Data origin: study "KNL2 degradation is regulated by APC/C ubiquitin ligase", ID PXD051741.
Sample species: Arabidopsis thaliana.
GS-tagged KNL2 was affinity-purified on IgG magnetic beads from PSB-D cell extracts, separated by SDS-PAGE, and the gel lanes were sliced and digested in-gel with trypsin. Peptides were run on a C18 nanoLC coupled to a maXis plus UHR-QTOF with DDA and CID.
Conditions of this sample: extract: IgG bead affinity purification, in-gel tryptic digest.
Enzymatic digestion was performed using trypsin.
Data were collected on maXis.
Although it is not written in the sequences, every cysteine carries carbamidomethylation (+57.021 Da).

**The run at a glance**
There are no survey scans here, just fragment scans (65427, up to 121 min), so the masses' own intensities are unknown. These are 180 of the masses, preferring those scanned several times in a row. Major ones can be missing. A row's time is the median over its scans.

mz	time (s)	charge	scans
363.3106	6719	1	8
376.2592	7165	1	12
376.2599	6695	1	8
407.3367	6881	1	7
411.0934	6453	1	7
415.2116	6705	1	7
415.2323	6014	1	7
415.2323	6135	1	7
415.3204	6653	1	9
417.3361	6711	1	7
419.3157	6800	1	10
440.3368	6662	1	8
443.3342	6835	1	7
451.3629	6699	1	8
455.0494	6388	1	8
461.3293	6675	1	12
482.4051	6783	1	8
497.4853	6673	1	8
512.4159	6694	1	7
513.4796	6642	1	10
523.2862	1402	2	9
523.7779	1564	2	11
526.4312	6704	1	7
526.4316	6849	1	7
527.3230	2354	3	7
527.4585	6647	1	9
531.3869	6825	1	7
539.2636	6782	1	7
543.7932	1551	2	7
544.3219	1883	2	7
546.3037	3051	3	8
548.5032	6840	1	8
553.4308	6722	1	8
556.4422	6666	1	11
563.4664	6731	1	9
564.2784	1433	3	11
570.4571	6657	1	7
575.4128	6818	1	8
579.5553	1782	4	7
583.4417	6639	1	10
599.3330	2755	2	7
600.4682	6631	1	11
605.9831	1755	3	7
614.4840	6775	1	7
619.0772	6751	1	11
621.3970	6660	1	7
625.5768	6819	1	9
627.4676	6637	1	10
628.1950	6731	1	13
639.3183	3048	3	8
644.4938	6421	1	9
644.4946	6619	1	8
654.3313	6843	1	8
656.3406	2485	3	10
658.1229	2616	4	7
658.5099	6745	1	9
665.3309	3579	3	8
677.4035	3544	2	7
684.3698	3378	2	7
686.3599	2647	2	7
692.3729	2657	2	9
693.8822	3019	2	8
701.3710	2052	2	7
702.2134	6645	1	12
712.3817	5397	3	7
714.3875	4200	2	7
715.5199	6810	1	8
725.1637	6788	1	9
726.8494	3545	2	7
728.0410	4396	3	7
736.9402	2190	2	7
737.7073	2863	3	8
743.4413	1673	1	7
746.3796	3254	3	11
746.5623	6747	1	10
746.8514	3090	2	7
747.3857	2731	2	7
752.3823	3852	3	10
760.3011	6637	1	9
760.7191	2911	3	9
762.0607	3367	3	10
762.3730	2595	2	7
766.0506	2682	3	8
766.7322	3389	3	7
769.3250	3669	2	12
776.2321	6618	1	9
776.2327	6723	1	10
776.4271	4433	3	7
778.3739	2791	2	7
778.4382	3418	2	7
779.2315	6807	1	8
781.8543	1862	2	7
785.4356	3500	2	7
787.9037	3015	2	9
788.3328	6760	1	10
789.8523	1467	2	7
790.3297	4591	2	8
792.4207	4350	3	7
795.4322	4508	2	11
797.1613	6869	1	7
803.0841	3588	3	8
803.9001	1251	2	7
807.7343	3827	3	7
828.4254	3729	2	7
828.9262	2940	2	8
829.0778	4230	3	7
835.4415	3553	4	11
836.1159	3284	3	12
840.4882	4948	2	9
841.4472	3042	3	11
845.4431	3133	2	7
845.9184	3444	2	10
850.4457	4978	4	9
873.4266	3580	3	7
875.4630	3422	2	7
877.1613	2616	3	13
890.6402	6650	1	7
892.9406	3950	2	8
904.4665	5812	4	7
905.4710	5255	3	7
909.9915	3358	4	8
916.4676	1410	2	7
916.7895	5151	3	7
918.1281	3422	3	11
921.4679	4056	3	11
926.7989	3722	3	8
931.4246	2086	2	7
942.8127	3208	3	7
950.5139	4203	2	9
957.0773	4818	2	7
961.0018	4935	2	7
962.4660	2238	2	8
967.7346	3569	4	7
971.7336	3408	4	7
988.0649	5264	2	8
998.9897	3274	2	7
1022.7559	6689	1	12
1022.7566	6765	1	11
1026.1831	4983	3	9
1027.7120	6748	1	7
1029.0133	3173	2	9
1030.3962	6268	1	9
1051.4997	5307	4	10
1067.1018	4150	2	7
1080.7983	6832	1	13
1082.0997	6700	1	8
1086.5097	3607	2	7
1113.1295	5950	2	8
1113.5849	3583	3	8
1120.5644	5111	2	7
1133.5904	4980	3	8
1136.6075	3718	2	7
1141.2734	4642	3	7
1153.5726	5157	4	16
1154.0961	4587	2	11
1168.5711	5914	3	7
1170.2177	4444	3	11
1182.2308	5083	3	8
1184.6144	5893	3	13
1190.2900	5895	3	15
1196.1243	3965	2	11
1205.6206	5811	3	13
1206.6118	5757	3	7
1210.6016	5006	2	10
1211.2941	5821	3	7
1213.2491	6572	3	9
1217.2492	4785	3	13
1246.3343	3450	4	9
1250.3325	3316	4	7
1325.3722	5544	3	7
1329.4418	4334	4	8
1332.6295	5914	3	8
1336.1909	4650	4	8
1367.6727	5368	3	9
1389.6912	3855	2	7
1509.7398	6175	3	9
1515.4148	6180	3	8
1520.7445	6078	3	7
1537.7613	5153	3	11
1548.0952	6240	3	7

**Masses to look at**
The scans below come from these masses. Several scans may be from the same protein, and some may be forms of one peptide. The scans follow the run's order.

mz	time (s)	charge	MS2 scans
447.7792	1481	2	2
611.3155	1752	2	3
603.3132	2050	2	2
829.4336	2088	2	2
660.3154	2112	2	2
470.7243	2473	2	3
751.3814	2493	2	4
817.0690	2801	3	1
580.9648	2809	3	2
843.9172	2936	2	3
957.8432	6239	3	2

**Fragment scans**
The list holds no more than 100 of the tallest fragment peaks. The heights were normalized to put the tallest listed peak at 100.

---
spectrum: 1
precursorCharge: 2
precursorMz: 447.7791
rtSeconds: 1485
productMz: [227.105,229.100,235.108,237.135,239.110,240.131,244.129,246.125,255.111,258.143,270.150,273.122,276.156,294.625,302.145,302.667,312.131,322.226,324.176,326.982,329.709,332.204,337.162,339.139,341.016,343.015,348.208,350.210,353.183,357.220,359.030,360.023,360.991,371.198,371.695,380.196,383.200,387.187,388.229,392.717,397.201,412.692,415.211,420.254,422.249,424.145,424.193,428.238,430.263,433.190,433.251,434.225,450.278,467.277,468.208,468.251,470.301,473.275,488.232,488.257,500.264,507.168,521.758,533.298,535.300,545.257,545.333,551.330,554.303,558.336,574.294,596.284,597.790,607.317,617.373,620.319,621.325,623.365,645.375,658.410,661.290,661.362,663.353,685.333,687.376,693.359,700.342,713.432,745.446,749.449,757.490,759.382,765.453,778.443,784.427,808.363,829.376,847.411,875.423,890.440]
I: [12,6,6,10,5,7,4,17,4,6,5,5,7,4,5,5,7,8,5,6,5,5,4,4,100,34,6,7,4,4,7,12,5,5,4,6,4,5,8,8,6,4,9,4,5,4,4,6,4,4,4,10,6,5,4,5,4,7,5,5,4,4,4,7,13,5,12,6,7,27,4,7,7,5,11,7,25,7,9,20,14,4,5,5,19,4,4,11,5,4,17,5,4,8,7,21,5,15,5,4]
Peptide: HVISGILR
ID confidence: 35%
Not ruled out: none of these (65%)
Assigned peaks: 757.490 -> y7 | 545.333 -> y5 | 237.135 -> b2 | 322.226 -> a3 | 332.204 -> b3-H2O

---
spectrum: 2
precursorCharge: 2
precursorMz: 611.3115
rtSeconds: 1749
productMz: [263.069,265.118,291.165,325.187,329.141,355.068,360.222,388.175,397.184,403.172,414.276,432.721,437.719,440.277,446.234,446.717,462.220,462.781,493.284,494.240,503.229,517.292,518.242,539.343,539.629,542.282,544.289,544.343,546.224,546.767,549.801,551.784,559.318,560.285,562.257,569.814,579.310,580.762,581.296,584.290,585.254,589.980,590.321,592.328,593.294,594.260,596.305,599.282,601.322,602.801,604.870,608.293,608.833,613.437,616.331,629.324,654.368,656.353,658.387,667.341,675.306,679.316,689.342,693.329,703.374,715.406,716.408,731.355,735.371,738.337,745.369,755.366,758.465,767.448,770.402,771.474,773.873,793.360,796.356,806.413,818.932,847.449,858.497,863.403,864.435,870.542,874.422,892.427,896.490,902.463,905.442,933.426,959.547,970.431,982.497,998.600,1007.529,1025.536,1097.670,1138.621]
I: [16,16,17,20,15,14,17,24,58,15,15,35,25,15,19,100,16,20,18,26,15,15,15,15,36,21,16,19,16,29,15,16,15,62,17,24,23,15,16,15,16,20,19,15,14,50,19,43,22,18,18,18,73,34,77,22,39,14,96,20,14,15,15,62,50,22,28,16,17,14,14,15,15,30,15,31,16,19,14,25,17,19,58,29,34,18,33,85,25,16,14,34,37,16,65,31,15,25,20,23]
Peptide: M[Oxidation]DTTVNALAAAK
ID confidence: 90%
Assigned peaks: 658.387 -> y7 | 858.497 -> y9 | 959.547 -> y10 | 933.426 -> b9 | 579.310 -> prec-CH4SO 2+ | 544.343 -> y6 | 602.801 -> prec-NH3 2+ | 360.222 -> y4 | 263.069 -> b2 | 546.224 -> b5-H2O

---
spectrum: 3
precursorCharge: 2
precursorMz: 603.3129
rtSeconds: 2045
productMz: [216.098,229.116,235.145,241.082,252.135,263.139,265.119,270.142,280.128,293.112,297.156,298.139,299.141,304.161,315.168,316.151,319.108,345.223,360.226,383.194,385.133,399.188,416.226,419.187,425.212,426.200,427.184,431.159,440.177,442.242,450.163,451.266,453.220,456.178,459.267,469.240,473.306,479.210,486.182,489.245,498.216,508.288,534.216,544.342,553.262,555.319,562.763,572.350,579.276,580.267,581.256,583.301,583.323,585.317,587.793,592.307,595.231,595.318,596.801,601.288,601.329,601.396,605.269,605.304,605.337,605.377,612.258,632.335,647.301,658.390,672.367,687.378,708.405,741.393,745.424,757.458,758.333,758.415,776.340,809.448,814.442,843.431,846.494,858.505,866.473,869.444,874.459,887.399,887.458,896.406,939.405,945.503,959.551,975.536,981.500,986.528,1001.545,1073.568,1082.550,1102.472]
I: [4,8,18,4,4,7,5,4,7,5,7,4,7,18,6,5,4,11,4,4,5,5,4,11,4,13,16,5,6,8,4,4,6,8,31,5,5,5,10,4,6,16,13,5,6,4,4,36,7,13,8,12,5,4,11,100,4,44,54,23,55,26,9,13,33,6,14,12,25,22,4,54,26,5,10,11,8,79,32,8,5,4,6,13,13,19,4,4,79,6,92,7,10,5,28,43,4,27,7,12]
Relative to scan 2, this peptide measures about 16.00 Da lighter. Recurring here: scan 2's y4, y6, y7, y9 and y10.
Peptide: MDTTVNALAAAK
ID confidence: 90%
Assigned peaks: 658.390 -> y7 | 858.505 -> y9 | 757.458 -> y8 | 959.551 -> y10 | 544.342 -> y6 | 473.306 -> y5 | 431.159 -> b4-H2O | 360.226 -> y4

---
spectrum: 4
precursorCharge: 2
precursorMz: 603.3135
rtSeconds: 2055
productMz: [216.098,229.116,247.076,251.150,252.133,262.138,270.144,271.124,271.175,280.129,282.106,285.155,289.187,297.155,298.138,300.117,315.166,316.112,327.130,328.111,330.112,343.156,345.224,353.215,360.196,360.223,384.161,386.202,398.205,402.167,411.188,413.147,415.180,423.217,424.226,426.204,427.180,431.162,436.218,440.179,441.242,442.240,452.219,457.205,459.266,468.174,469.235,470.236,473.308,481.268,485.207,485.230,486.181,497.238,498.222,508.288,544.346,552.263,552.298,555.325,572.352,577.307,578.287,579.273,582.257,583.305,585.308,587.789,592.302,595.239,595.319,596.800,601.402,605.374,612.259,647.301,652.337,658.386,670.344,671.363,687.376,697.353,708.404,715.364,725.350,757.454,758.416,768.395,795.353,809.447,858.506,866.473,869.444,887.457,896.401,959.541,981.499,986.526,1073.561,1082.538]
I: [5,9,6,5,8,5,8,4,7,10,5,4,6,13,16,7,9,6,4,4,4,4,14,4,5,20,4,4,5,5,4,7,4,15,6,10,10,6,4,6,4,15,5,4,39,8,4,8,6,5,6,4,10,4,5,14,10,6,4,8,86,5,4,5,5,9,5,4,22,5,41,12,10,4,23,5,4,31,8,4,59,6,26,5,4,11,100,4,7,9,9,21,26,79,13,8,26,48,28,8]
The same precursor as scan 3 and at about the same time. Recurring here: scan 3's y4, y5, y6, y7, y8, y9 and y10.
Peptide: MDTTVNALAAAK
ID confidence: 90%
Assigned peaks: 658.386 -> y7 | 360.223 -> y4 | 757.454 -> y8 | 544.346 -> y6 | 858.506 -> y9 | 959.541 -> y10 | 271.175 -> y3-H2O | 431.162 -> b4-H2O | 473.308 -> y5 | 289.187 -> y3 | 247.076 -> b2 | 330.112 -> b3-H2O

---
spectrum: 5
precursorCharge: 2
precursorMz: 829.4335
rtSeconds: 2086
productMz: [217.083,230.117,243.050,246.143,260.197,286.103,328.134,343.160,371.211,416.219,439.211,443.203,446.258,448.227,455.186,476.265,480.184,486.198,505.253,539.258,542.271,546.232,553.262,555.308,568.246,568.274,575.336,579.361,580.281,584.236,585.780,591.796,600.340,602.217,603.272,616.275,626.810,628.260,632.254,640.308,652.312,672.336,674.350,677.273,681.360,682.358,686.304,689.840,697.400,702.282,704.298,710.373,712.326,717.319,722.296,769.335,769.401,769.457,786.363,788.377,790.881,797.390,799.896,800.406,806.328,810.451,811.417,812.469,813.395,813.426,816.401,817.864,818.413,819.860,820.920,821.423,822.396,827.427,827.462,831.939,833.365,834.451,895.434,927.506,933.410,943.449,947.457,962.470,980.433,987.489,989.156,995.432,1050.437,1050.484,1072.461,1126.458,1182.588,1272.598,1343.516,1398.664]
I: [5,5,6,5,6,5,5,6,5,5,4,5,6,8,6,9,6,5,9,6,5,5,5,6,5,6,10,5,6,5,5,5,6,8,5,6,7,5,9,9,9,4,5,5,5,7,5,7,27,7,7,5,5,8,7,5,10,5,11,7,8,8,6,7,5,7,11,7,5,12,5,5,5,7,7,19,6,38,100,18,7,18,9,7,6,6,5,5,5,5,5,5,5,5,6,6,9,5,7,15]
Peptide: RLEGLQPCEVSELK
ID confidence: 90%
Assigned peaks: 697.400 -> b6 | 1398.664 -> b12 | 575.336 -> y5 | 476.265 -> y4 | 1182.588 -> b10 | 626.810 -> b11-NH3 2+ | 820.920 -> prec-NH3 2+ | 943.449 -> y8-H2O | 260.197 -> y2 | 542.271 -> b9 2+ | 591.796 -> b10 2+

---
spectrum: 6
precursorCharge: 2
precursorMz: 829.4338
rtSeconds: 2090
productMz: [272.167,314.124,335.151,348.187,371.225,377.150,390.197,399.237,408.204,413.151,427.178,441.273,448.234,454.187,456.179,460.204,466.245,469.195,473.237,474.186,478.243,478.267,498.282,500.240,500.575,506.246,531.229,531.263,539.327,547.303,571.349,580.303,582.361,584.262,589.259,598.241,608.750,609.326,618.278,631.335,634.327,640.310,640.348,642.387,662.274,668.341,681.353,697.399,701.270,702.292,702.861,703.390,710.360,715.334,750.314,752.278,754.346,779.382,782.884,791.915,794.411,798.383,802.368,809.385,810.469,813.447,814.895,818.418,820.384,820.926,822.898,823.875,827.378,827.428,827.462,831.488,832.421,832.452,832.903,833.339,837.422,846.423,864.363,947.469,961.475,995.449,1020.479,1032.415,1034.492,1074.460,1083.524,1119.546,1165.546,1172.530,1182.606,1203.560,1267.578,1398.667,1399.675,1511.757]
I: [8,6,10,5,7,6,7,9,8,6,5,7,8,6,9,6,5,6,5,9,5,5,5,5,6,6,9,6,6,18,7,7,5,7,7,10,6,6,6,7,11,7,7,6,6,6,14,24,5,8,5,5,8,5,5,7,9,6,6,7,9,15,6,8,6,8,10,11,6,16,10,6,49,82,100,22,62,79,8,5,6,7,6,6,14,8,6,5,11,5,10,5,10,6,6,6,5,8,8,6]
The same precursor as scan 5 and at about the same time. The peaks in common include scan 5's b6, b10 and b12.
Peptide: RLEGLQPCEVSELK
ID confidence: 90%
Assigned peaks: 697.399 -> b6 | 820.926 -> prec-NH3 2+ | 961.475 -> y8 | 1083.524 -> b9 | 1165.546 -> b10-NH3 | 399.237 -> b3 | 1399.675 -> b12 isotope | 1398.667 -> b12 | 371.225 -> y3-H2O | 1182.606 -> b10 | 1511.757 -> b13
Likely interfering peptide: TSSDTMSEDGVVICR (2+, m/z 828.86): 335.151 -> y2 | 448.234 -> y3 | 547.303 -> y4 | 703.390 -> y6 | 818.418 -> y7 | 947.469 -> y8 | 1034.492 -> y9

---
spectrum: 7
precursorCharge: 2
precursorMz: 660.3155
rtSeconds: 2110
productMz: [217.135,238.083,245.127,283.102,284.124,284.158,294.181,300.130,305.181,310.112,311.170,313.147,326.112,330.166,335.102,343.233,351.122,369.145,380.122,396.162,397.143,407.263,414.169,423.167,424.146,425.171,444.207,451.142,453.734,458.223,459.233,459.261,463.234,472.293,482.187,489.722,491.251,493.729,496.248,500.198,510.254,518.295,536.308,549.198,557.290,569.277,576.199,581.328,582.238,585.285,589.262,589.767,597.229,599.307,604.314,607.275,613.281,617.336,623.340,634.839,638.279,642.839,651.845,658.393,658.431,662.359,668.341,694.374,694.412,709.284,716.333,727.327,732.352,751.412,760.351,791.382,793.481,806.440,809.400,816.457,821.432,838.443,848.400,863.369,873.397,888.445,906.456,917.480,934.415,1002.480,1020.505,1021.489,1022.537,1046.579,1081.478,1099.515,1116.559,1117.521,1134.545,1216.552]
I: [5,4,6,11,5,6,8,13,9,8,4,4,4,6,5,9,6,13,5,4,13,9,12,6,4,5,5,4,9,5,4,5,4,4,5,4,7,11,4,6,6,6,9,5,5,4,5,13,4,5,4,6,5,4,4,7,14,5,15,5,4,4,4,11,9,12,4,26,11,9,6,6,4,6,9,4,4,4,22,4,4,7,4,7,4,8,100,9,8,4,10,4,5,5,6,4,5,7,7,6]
Peptide: NANNPDASELFK
ID confidence: 99%
Assigned peaks: 906.456 -> y8 | 694.374 -> y6 | 809.400 -> y7 | 623.340 -> y5 | 613.281 -> PDASEL internal | 397.143 -> b4-NH3 | 300.130 -> b3 | 414.169 -> b4 | 283.102 -> b3-NH3 | 1020.505 -> y9 | 407.263 -> y3 | 536.308 -> y4 | 453.734 -> y8 2+ | 888.445 -> y8-H2O | 294.181 -> y2 | 1134.545 -> y10 | 1117.521 -> y10-NH3 | 330.166 -> SEL internal | 500.198 -> PDASE internal | 518.295 -> y4-H2O | 284.124 -> PDA internal | 1002.480 -> y9-H2O | 396.162 -> b4-H2O | 791.382 -> y7-H2O

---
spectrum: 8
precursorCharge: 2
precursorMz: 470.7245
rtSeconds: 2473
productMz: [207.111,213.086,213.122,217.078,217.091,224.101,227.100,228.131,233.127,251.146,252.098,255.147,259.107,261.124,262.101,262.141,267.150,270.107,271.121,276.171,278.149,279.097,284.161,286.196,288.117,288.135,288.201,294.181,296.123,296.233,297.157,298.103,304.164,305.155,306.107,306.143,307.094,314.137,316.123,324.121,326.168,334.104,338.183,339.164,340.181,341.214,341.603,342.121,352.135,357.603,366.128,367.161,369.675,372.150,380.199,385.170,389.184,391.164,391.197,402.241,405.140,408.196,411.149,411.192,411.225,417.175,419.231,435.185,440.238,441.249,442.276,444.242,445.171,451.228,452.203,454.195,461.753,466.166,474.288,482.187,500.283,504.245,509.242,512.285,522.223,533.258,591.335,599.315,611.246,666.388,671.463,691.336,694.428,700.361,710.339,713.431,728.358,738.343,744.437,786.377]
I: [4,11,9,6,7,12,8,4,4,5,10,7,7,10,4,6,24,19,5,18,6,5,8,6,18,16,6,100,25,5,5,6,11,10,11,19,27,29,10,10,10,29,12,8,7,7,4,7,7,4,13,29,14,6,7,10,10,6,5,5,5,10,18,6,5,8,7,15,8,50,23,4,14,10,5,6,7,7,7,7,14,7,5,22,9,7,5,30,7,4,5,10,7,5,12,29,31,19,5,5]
Peptide: DPESAFFK
ID confidence: 99%
Assigned peaks: 294.181 -> y2 | 441.249 -> y3 | 728.358 -> y6 | 599.315 -> y5 | 314.137 -> a3 | 512.285 -> y4 | 270.107 -> ESA-H2O internal | 306.143 -> SAF internal | 276.171 -> y2-H2O | 411.149 -> b4-H2O | 288.117 -> ESA internal | 288.135 -> SAF-H2O internal | 435.185 -> ESAF internal | 213.086 -> b2 | 324.121 -> b3-H2O | 385.170 -> PESA internal | 482.187 -> b5-H2O

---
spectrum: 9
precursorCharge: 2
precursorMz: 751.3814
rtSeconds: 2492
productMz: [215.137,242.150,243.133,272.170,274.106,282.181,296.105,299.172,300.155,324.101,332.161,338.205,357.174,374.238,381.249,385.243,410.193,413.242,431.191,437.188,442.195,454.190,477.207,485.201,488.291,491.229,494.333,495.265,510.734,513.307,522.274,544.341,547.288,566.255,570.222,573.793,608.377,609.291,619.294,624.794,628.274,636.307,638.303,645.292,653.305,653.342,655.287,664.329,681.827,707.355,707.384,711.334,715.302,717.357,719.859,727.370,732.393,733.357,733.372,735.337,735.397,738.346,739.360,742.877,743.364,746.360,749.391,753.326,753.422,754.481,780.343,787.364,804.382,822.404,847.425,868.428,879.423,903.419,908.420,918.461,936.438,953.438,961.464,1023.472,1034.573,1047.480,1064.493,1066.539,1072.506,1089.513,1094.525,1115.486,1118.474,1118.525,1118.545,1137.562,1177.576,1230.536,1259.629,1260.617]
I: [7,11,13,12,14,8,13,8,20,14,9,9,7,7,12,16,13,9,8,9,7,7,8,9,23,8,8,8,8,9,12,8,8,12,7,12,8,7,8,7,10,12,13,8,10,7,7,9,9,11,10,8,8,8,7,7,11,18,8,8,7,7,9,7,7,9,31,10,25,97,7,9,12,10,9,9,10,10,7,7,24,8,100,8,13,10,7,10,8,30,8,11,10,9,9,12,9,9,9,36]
Peptide: LEGLQPCEVSELK
ID confidence: 90%
Assigned peaks: 961.464 -> y8 | 1089.513 -> y9 | 300.155 -> b3 | 385.243 -> a4 | 243.133 -> b2 | 413.242 -> b4 | 1259.629 -> y11 | 1072.506 -> y9-NH3 | 215.137 -> a2
Likely interfering peptide: LQGLDGEATEPMIK (2+, m/z 751.38): 242.150 -> b2 | 299.172 -> b3 | 488.291 -> y4 | 918.461 -> y8 | 1260.617 -> y12

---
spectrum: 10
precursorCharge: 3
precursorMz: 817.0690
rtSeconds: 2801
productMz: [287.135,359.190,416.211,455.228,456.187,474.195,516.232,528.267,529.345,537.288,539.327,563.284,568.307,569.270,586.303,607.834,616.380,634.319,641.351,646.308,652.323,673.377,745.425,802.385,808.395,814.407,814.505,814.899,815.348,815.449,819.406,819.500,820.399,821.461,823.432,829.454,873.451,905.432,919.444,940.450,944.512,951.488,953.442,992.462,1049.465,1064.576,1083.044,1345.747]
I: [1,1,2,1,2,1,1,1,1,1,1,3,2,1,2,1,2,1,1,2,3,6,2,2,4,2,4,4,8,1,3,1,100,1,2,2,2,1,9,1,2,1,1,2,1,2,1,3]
Peptide: QCAHFFGVTISEQQAESGVVVR
ID confidence: 60%
Not ruled out: none of these (40%)
Assigned peaks: 745.425 -> y7 | 616.380 -> y6 | 944.512 -> y9 | 516.232 -> b9-NH3 2+ | 529.345 -> y5
Likely interfering peptide: TGQPAILQTNVFTGGK (2+, m/z 816.44): 287.135 -> b3 | 455.228 -> b5 | 568.307 -> b6 | 823.432 -> y8 | 951.488 -> y9 | 1064.576 -> y10 | 1345.747 -> y13

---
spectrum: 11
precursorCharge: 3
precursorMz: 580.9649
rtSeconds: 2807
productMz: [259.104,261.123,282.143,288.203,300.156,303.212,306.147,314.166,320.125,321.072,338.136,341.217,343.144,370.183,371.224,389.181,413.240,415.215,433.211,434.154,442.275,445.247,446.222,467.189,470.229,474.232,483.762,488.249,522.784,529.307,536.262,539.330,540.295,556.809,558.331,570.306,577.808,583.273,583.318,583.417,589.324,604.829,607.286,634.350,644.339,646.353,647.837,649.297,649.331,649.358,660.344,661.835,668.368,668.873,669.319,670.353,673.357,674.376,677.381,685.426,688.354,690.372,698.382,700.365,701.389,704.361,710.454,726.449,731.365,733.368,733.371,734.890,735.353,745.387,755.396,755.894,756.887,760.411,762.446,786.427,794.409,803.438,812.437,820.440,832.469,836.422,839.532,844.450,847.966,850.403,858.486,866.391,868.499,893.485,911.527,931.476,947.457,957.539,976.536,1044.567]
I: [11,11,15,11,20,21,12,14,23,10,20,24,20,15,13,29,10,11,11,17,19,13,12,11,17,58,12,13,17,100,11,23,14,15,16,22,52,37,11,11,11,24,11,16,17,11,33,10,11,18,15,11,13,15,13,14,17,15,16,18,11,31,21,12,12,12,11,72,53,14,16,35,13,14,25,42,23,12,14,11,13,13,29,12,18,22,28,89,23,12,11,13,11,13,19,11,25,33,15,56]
Peptide: EVAFSYSILSDPEKR
ID confidence: 99%
Assigned peaks: 529.307 -> y4 | 844.450 -> y7 | 1044.567 -> y9 | 731.365 -> y6 | 957.539 -> y8 | 647.837 -> y11 2+ | 320.125 -> SYS-H2O internal | 756.887 -> y13 2+ | 303.212 -> y2 | 300.156 -> b3 | 338.136 -> SYS internal | 644.339 -> y5 | 522.784 -> y9 2+ | 282.143 -> b3-H2O

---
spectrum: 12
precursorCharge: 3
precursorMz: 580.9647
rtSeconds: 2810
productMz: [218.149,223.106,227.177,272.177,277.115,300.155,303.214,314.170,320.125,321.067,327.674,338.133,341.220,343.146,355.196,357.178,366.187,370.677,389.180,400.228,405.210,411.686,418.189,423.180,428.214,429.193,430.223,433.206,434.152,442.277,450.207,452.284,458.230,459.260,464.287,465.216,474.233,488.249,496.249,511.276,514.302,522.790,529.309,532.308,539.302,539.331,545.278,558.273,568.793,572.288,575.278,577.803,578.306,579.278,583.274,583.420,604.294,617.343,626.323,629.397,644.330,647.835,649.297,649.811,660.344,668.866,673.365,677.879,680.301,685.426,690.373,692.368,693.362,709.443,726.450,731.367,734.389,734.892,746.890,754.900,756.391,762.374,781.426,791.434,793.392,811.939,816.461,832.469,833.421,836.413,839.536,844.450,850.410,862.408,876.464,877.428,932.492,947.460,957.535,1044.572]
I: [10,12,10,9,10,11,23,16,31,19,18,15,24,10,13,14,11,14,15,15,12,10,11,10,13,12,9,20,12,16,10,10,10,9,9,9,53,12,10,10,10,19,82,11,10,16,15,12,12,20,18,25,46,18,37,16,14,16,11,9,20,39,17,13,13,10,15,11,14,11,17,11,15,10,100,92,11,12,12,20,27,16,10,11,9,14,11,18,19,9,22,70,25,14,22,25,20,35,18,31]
The same precursor as scan 11 and at about the same time. Recurring here: that scan's y4, y5, y6, y7, y8, y9, y9 2+ and y11 2+.
Peptide: EVAFSYSILSDPEKR
ID confidence: 99%
Assigned peaks: 731.367 -> y6 | 529.309 -> y4 | 844.450 -> y7 | 647.835 -> y11 2+ | 320.125 -> SYS-H2O internal | 1044.572 -> y9 | 303.214 -> y2 | 644.330 -> y5 | 522.790 -> y9 2+ | 957.535 -> y8 | 338.133 -> SYS internal | 357.178 -> y6-H2O 2+ | 355.196 -> PEK internal | 405.210 -> VAFS internal | 366.187 -> y6 2+ | 626.323 -> y5-H2O | 300.155 -> b3

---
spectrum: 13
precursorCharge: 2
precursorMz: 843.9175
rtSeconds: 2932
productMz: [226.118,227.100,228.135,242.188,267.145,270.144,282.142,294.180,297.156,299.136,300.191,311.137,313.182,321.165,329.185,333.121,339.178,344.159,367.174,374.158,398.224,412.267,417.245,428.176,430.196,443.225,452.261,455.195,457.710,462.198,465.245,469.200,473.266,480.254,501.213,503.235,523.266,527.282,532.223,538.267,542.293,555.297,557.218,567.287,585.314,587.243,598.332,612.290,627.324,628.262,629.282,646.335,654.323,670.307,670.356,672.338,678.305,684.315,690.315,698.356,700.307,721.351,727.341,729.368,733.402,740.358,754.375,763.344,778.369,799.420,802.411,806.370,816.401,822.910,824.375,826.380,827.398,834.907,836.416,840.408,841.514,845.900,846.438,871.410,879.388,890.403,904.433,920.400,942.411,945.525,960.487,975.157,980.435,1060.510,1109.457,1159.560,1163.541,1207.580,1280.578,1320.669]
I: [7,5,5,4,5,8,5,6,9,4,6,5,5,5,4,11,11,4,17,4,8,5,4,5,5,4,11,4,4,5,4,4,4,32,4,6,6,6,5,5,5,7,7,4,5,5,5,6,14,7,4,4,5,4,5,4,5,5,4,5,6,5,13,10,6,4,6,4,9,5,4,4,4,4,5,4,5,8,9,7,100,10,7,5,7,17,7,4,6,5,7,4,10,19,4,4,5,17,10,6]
Peptide: AGTHIFAVYGDNFFK
ID confidence: 99%
Assigned peaks: 480.254 -> b5 | 1060.510 -> y9 | 367.174 -> b4 | 890.403 -> y7 | 1207.580 -> y10 | 627.324 -> b6 | 727.341 -> y6 | 339.178 -> a4 | 452.261 -> a5 | 729.368 -> y12 2+ | 834.907 -> prec-H2O 2+ | 555.297 -> y4 | 960.487 -> b9 | 1320.669 -> y11 | 294.180 -> y2 | 698.356 -> b7 | 538.267 -> y4-NH3 | 670.307 -> y5

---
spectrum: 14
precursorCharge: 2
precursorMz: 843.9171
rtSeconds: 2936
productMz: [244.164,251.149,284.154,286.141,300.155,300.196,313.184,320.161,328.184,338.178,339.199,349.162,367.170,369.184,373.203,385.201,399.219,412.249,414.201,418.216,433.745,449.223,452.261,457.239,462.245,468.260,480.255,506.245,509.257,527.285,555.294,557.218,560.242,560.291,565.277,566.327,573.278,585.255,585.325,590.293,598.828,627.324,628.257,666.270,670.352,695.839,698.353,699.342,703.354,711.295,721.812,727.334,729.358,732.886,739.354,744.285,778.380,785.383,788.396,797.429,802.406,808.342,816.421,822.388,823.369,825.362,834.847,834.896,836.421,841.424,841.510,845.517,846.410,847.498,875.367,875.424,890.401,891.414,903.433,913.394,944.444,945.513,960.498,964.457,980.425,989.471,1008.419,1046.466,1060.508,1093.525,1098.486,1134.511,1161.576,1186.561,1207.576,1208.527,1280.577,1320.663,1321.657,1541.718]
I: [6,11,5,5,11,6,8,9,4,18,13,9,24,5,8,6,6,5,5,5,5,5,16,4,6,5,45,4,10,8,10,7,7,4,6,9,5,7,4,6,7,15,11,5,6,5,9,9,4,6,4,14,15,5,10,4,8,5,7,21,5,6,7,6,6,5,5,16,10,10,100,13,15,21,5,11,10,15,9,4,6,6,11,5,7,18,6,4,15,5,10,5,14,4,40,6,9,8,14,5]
Same precursor as scan 13 and at about the same time. The peaks in common include that scan's b9, y4, y6, y7, y9, y10, y11 and y12 2+.
Peptide: AGTHIFAVYGDNFFK
ID confidence: 99%
Assigned peaks: 480.255 -> b5 | 1207.576 -> y10 | 367.170 -> b4 | 797.429 -> b8 | 989.471 -> y8 | 452.261 -> a5 | 729.358 -> y12 2+ | 1060.508 -> y9 | 627.324 -> b6 | 727.334 -> y6 | 960.498 -> b9 | 890.401 -> y7 | 555.294 -> y4 | 509.257 -> b10 2+ | 698.353 -> b7 | 320.161 -> VYG internal | 349.162 -> b4-H2O | 1320.663 -> y11 | 399.219 -> b8 2+ | 462.245 -> b5-H2O | 1541.718 -> y13-NH3

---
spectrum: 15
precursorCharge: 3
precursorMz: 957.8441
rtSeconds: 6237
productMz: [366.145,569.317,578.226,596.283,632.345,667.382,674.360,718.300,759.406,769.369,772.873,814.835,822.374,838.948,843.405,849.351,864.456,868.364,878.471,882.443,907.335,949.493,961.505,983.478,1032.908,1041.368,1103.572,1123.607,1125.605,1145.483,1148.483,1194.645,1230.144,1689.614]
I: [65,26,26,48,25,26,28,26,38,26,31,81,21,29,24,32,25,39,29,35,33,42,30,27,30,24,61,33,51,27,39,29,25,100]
Peptide: no reliable match

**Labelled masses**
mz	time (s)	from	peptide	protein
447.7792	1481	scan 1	HVISGILR (only a guess)	NCL (or a close relative), if the peptide is right
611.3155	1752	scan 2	M[Oxidation]DTTVNALAAAK	ATJ15
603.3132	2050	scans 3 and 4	MDTTVNALAAAK	ATJ15
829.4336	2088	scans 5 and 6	RLEGLQPCEVSELK	ATJ15
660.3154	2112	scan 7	NANNPDASELFK	ATJ15
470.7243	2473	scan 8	DPESAFFK	ATJ15
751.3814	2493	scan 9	LEGLQPCEVSELK	ATJ15
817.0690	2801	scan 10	QCAHFFGVTISEQQAESGVVVR (uncertain)	ATJ15, if the peptide is right
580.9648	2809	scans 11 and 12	EVAFSYSILSDPEKR	ATJ15
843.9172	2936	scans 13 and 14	AGTHIFAVYGDNFFK	ATJ15
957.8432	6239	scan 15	not assigned	-

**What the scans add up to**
- Scans 2, 3, 4, 5, 6, 7, 8, 9, 11, 12, 13 and 14: 7 peptides of Chaperone protein dnaJ 15 (ATJ15, Q9ZSY2). These scans cover residues 49-75 and 225-273 of its 410 residues. Scan 10 may belong here too.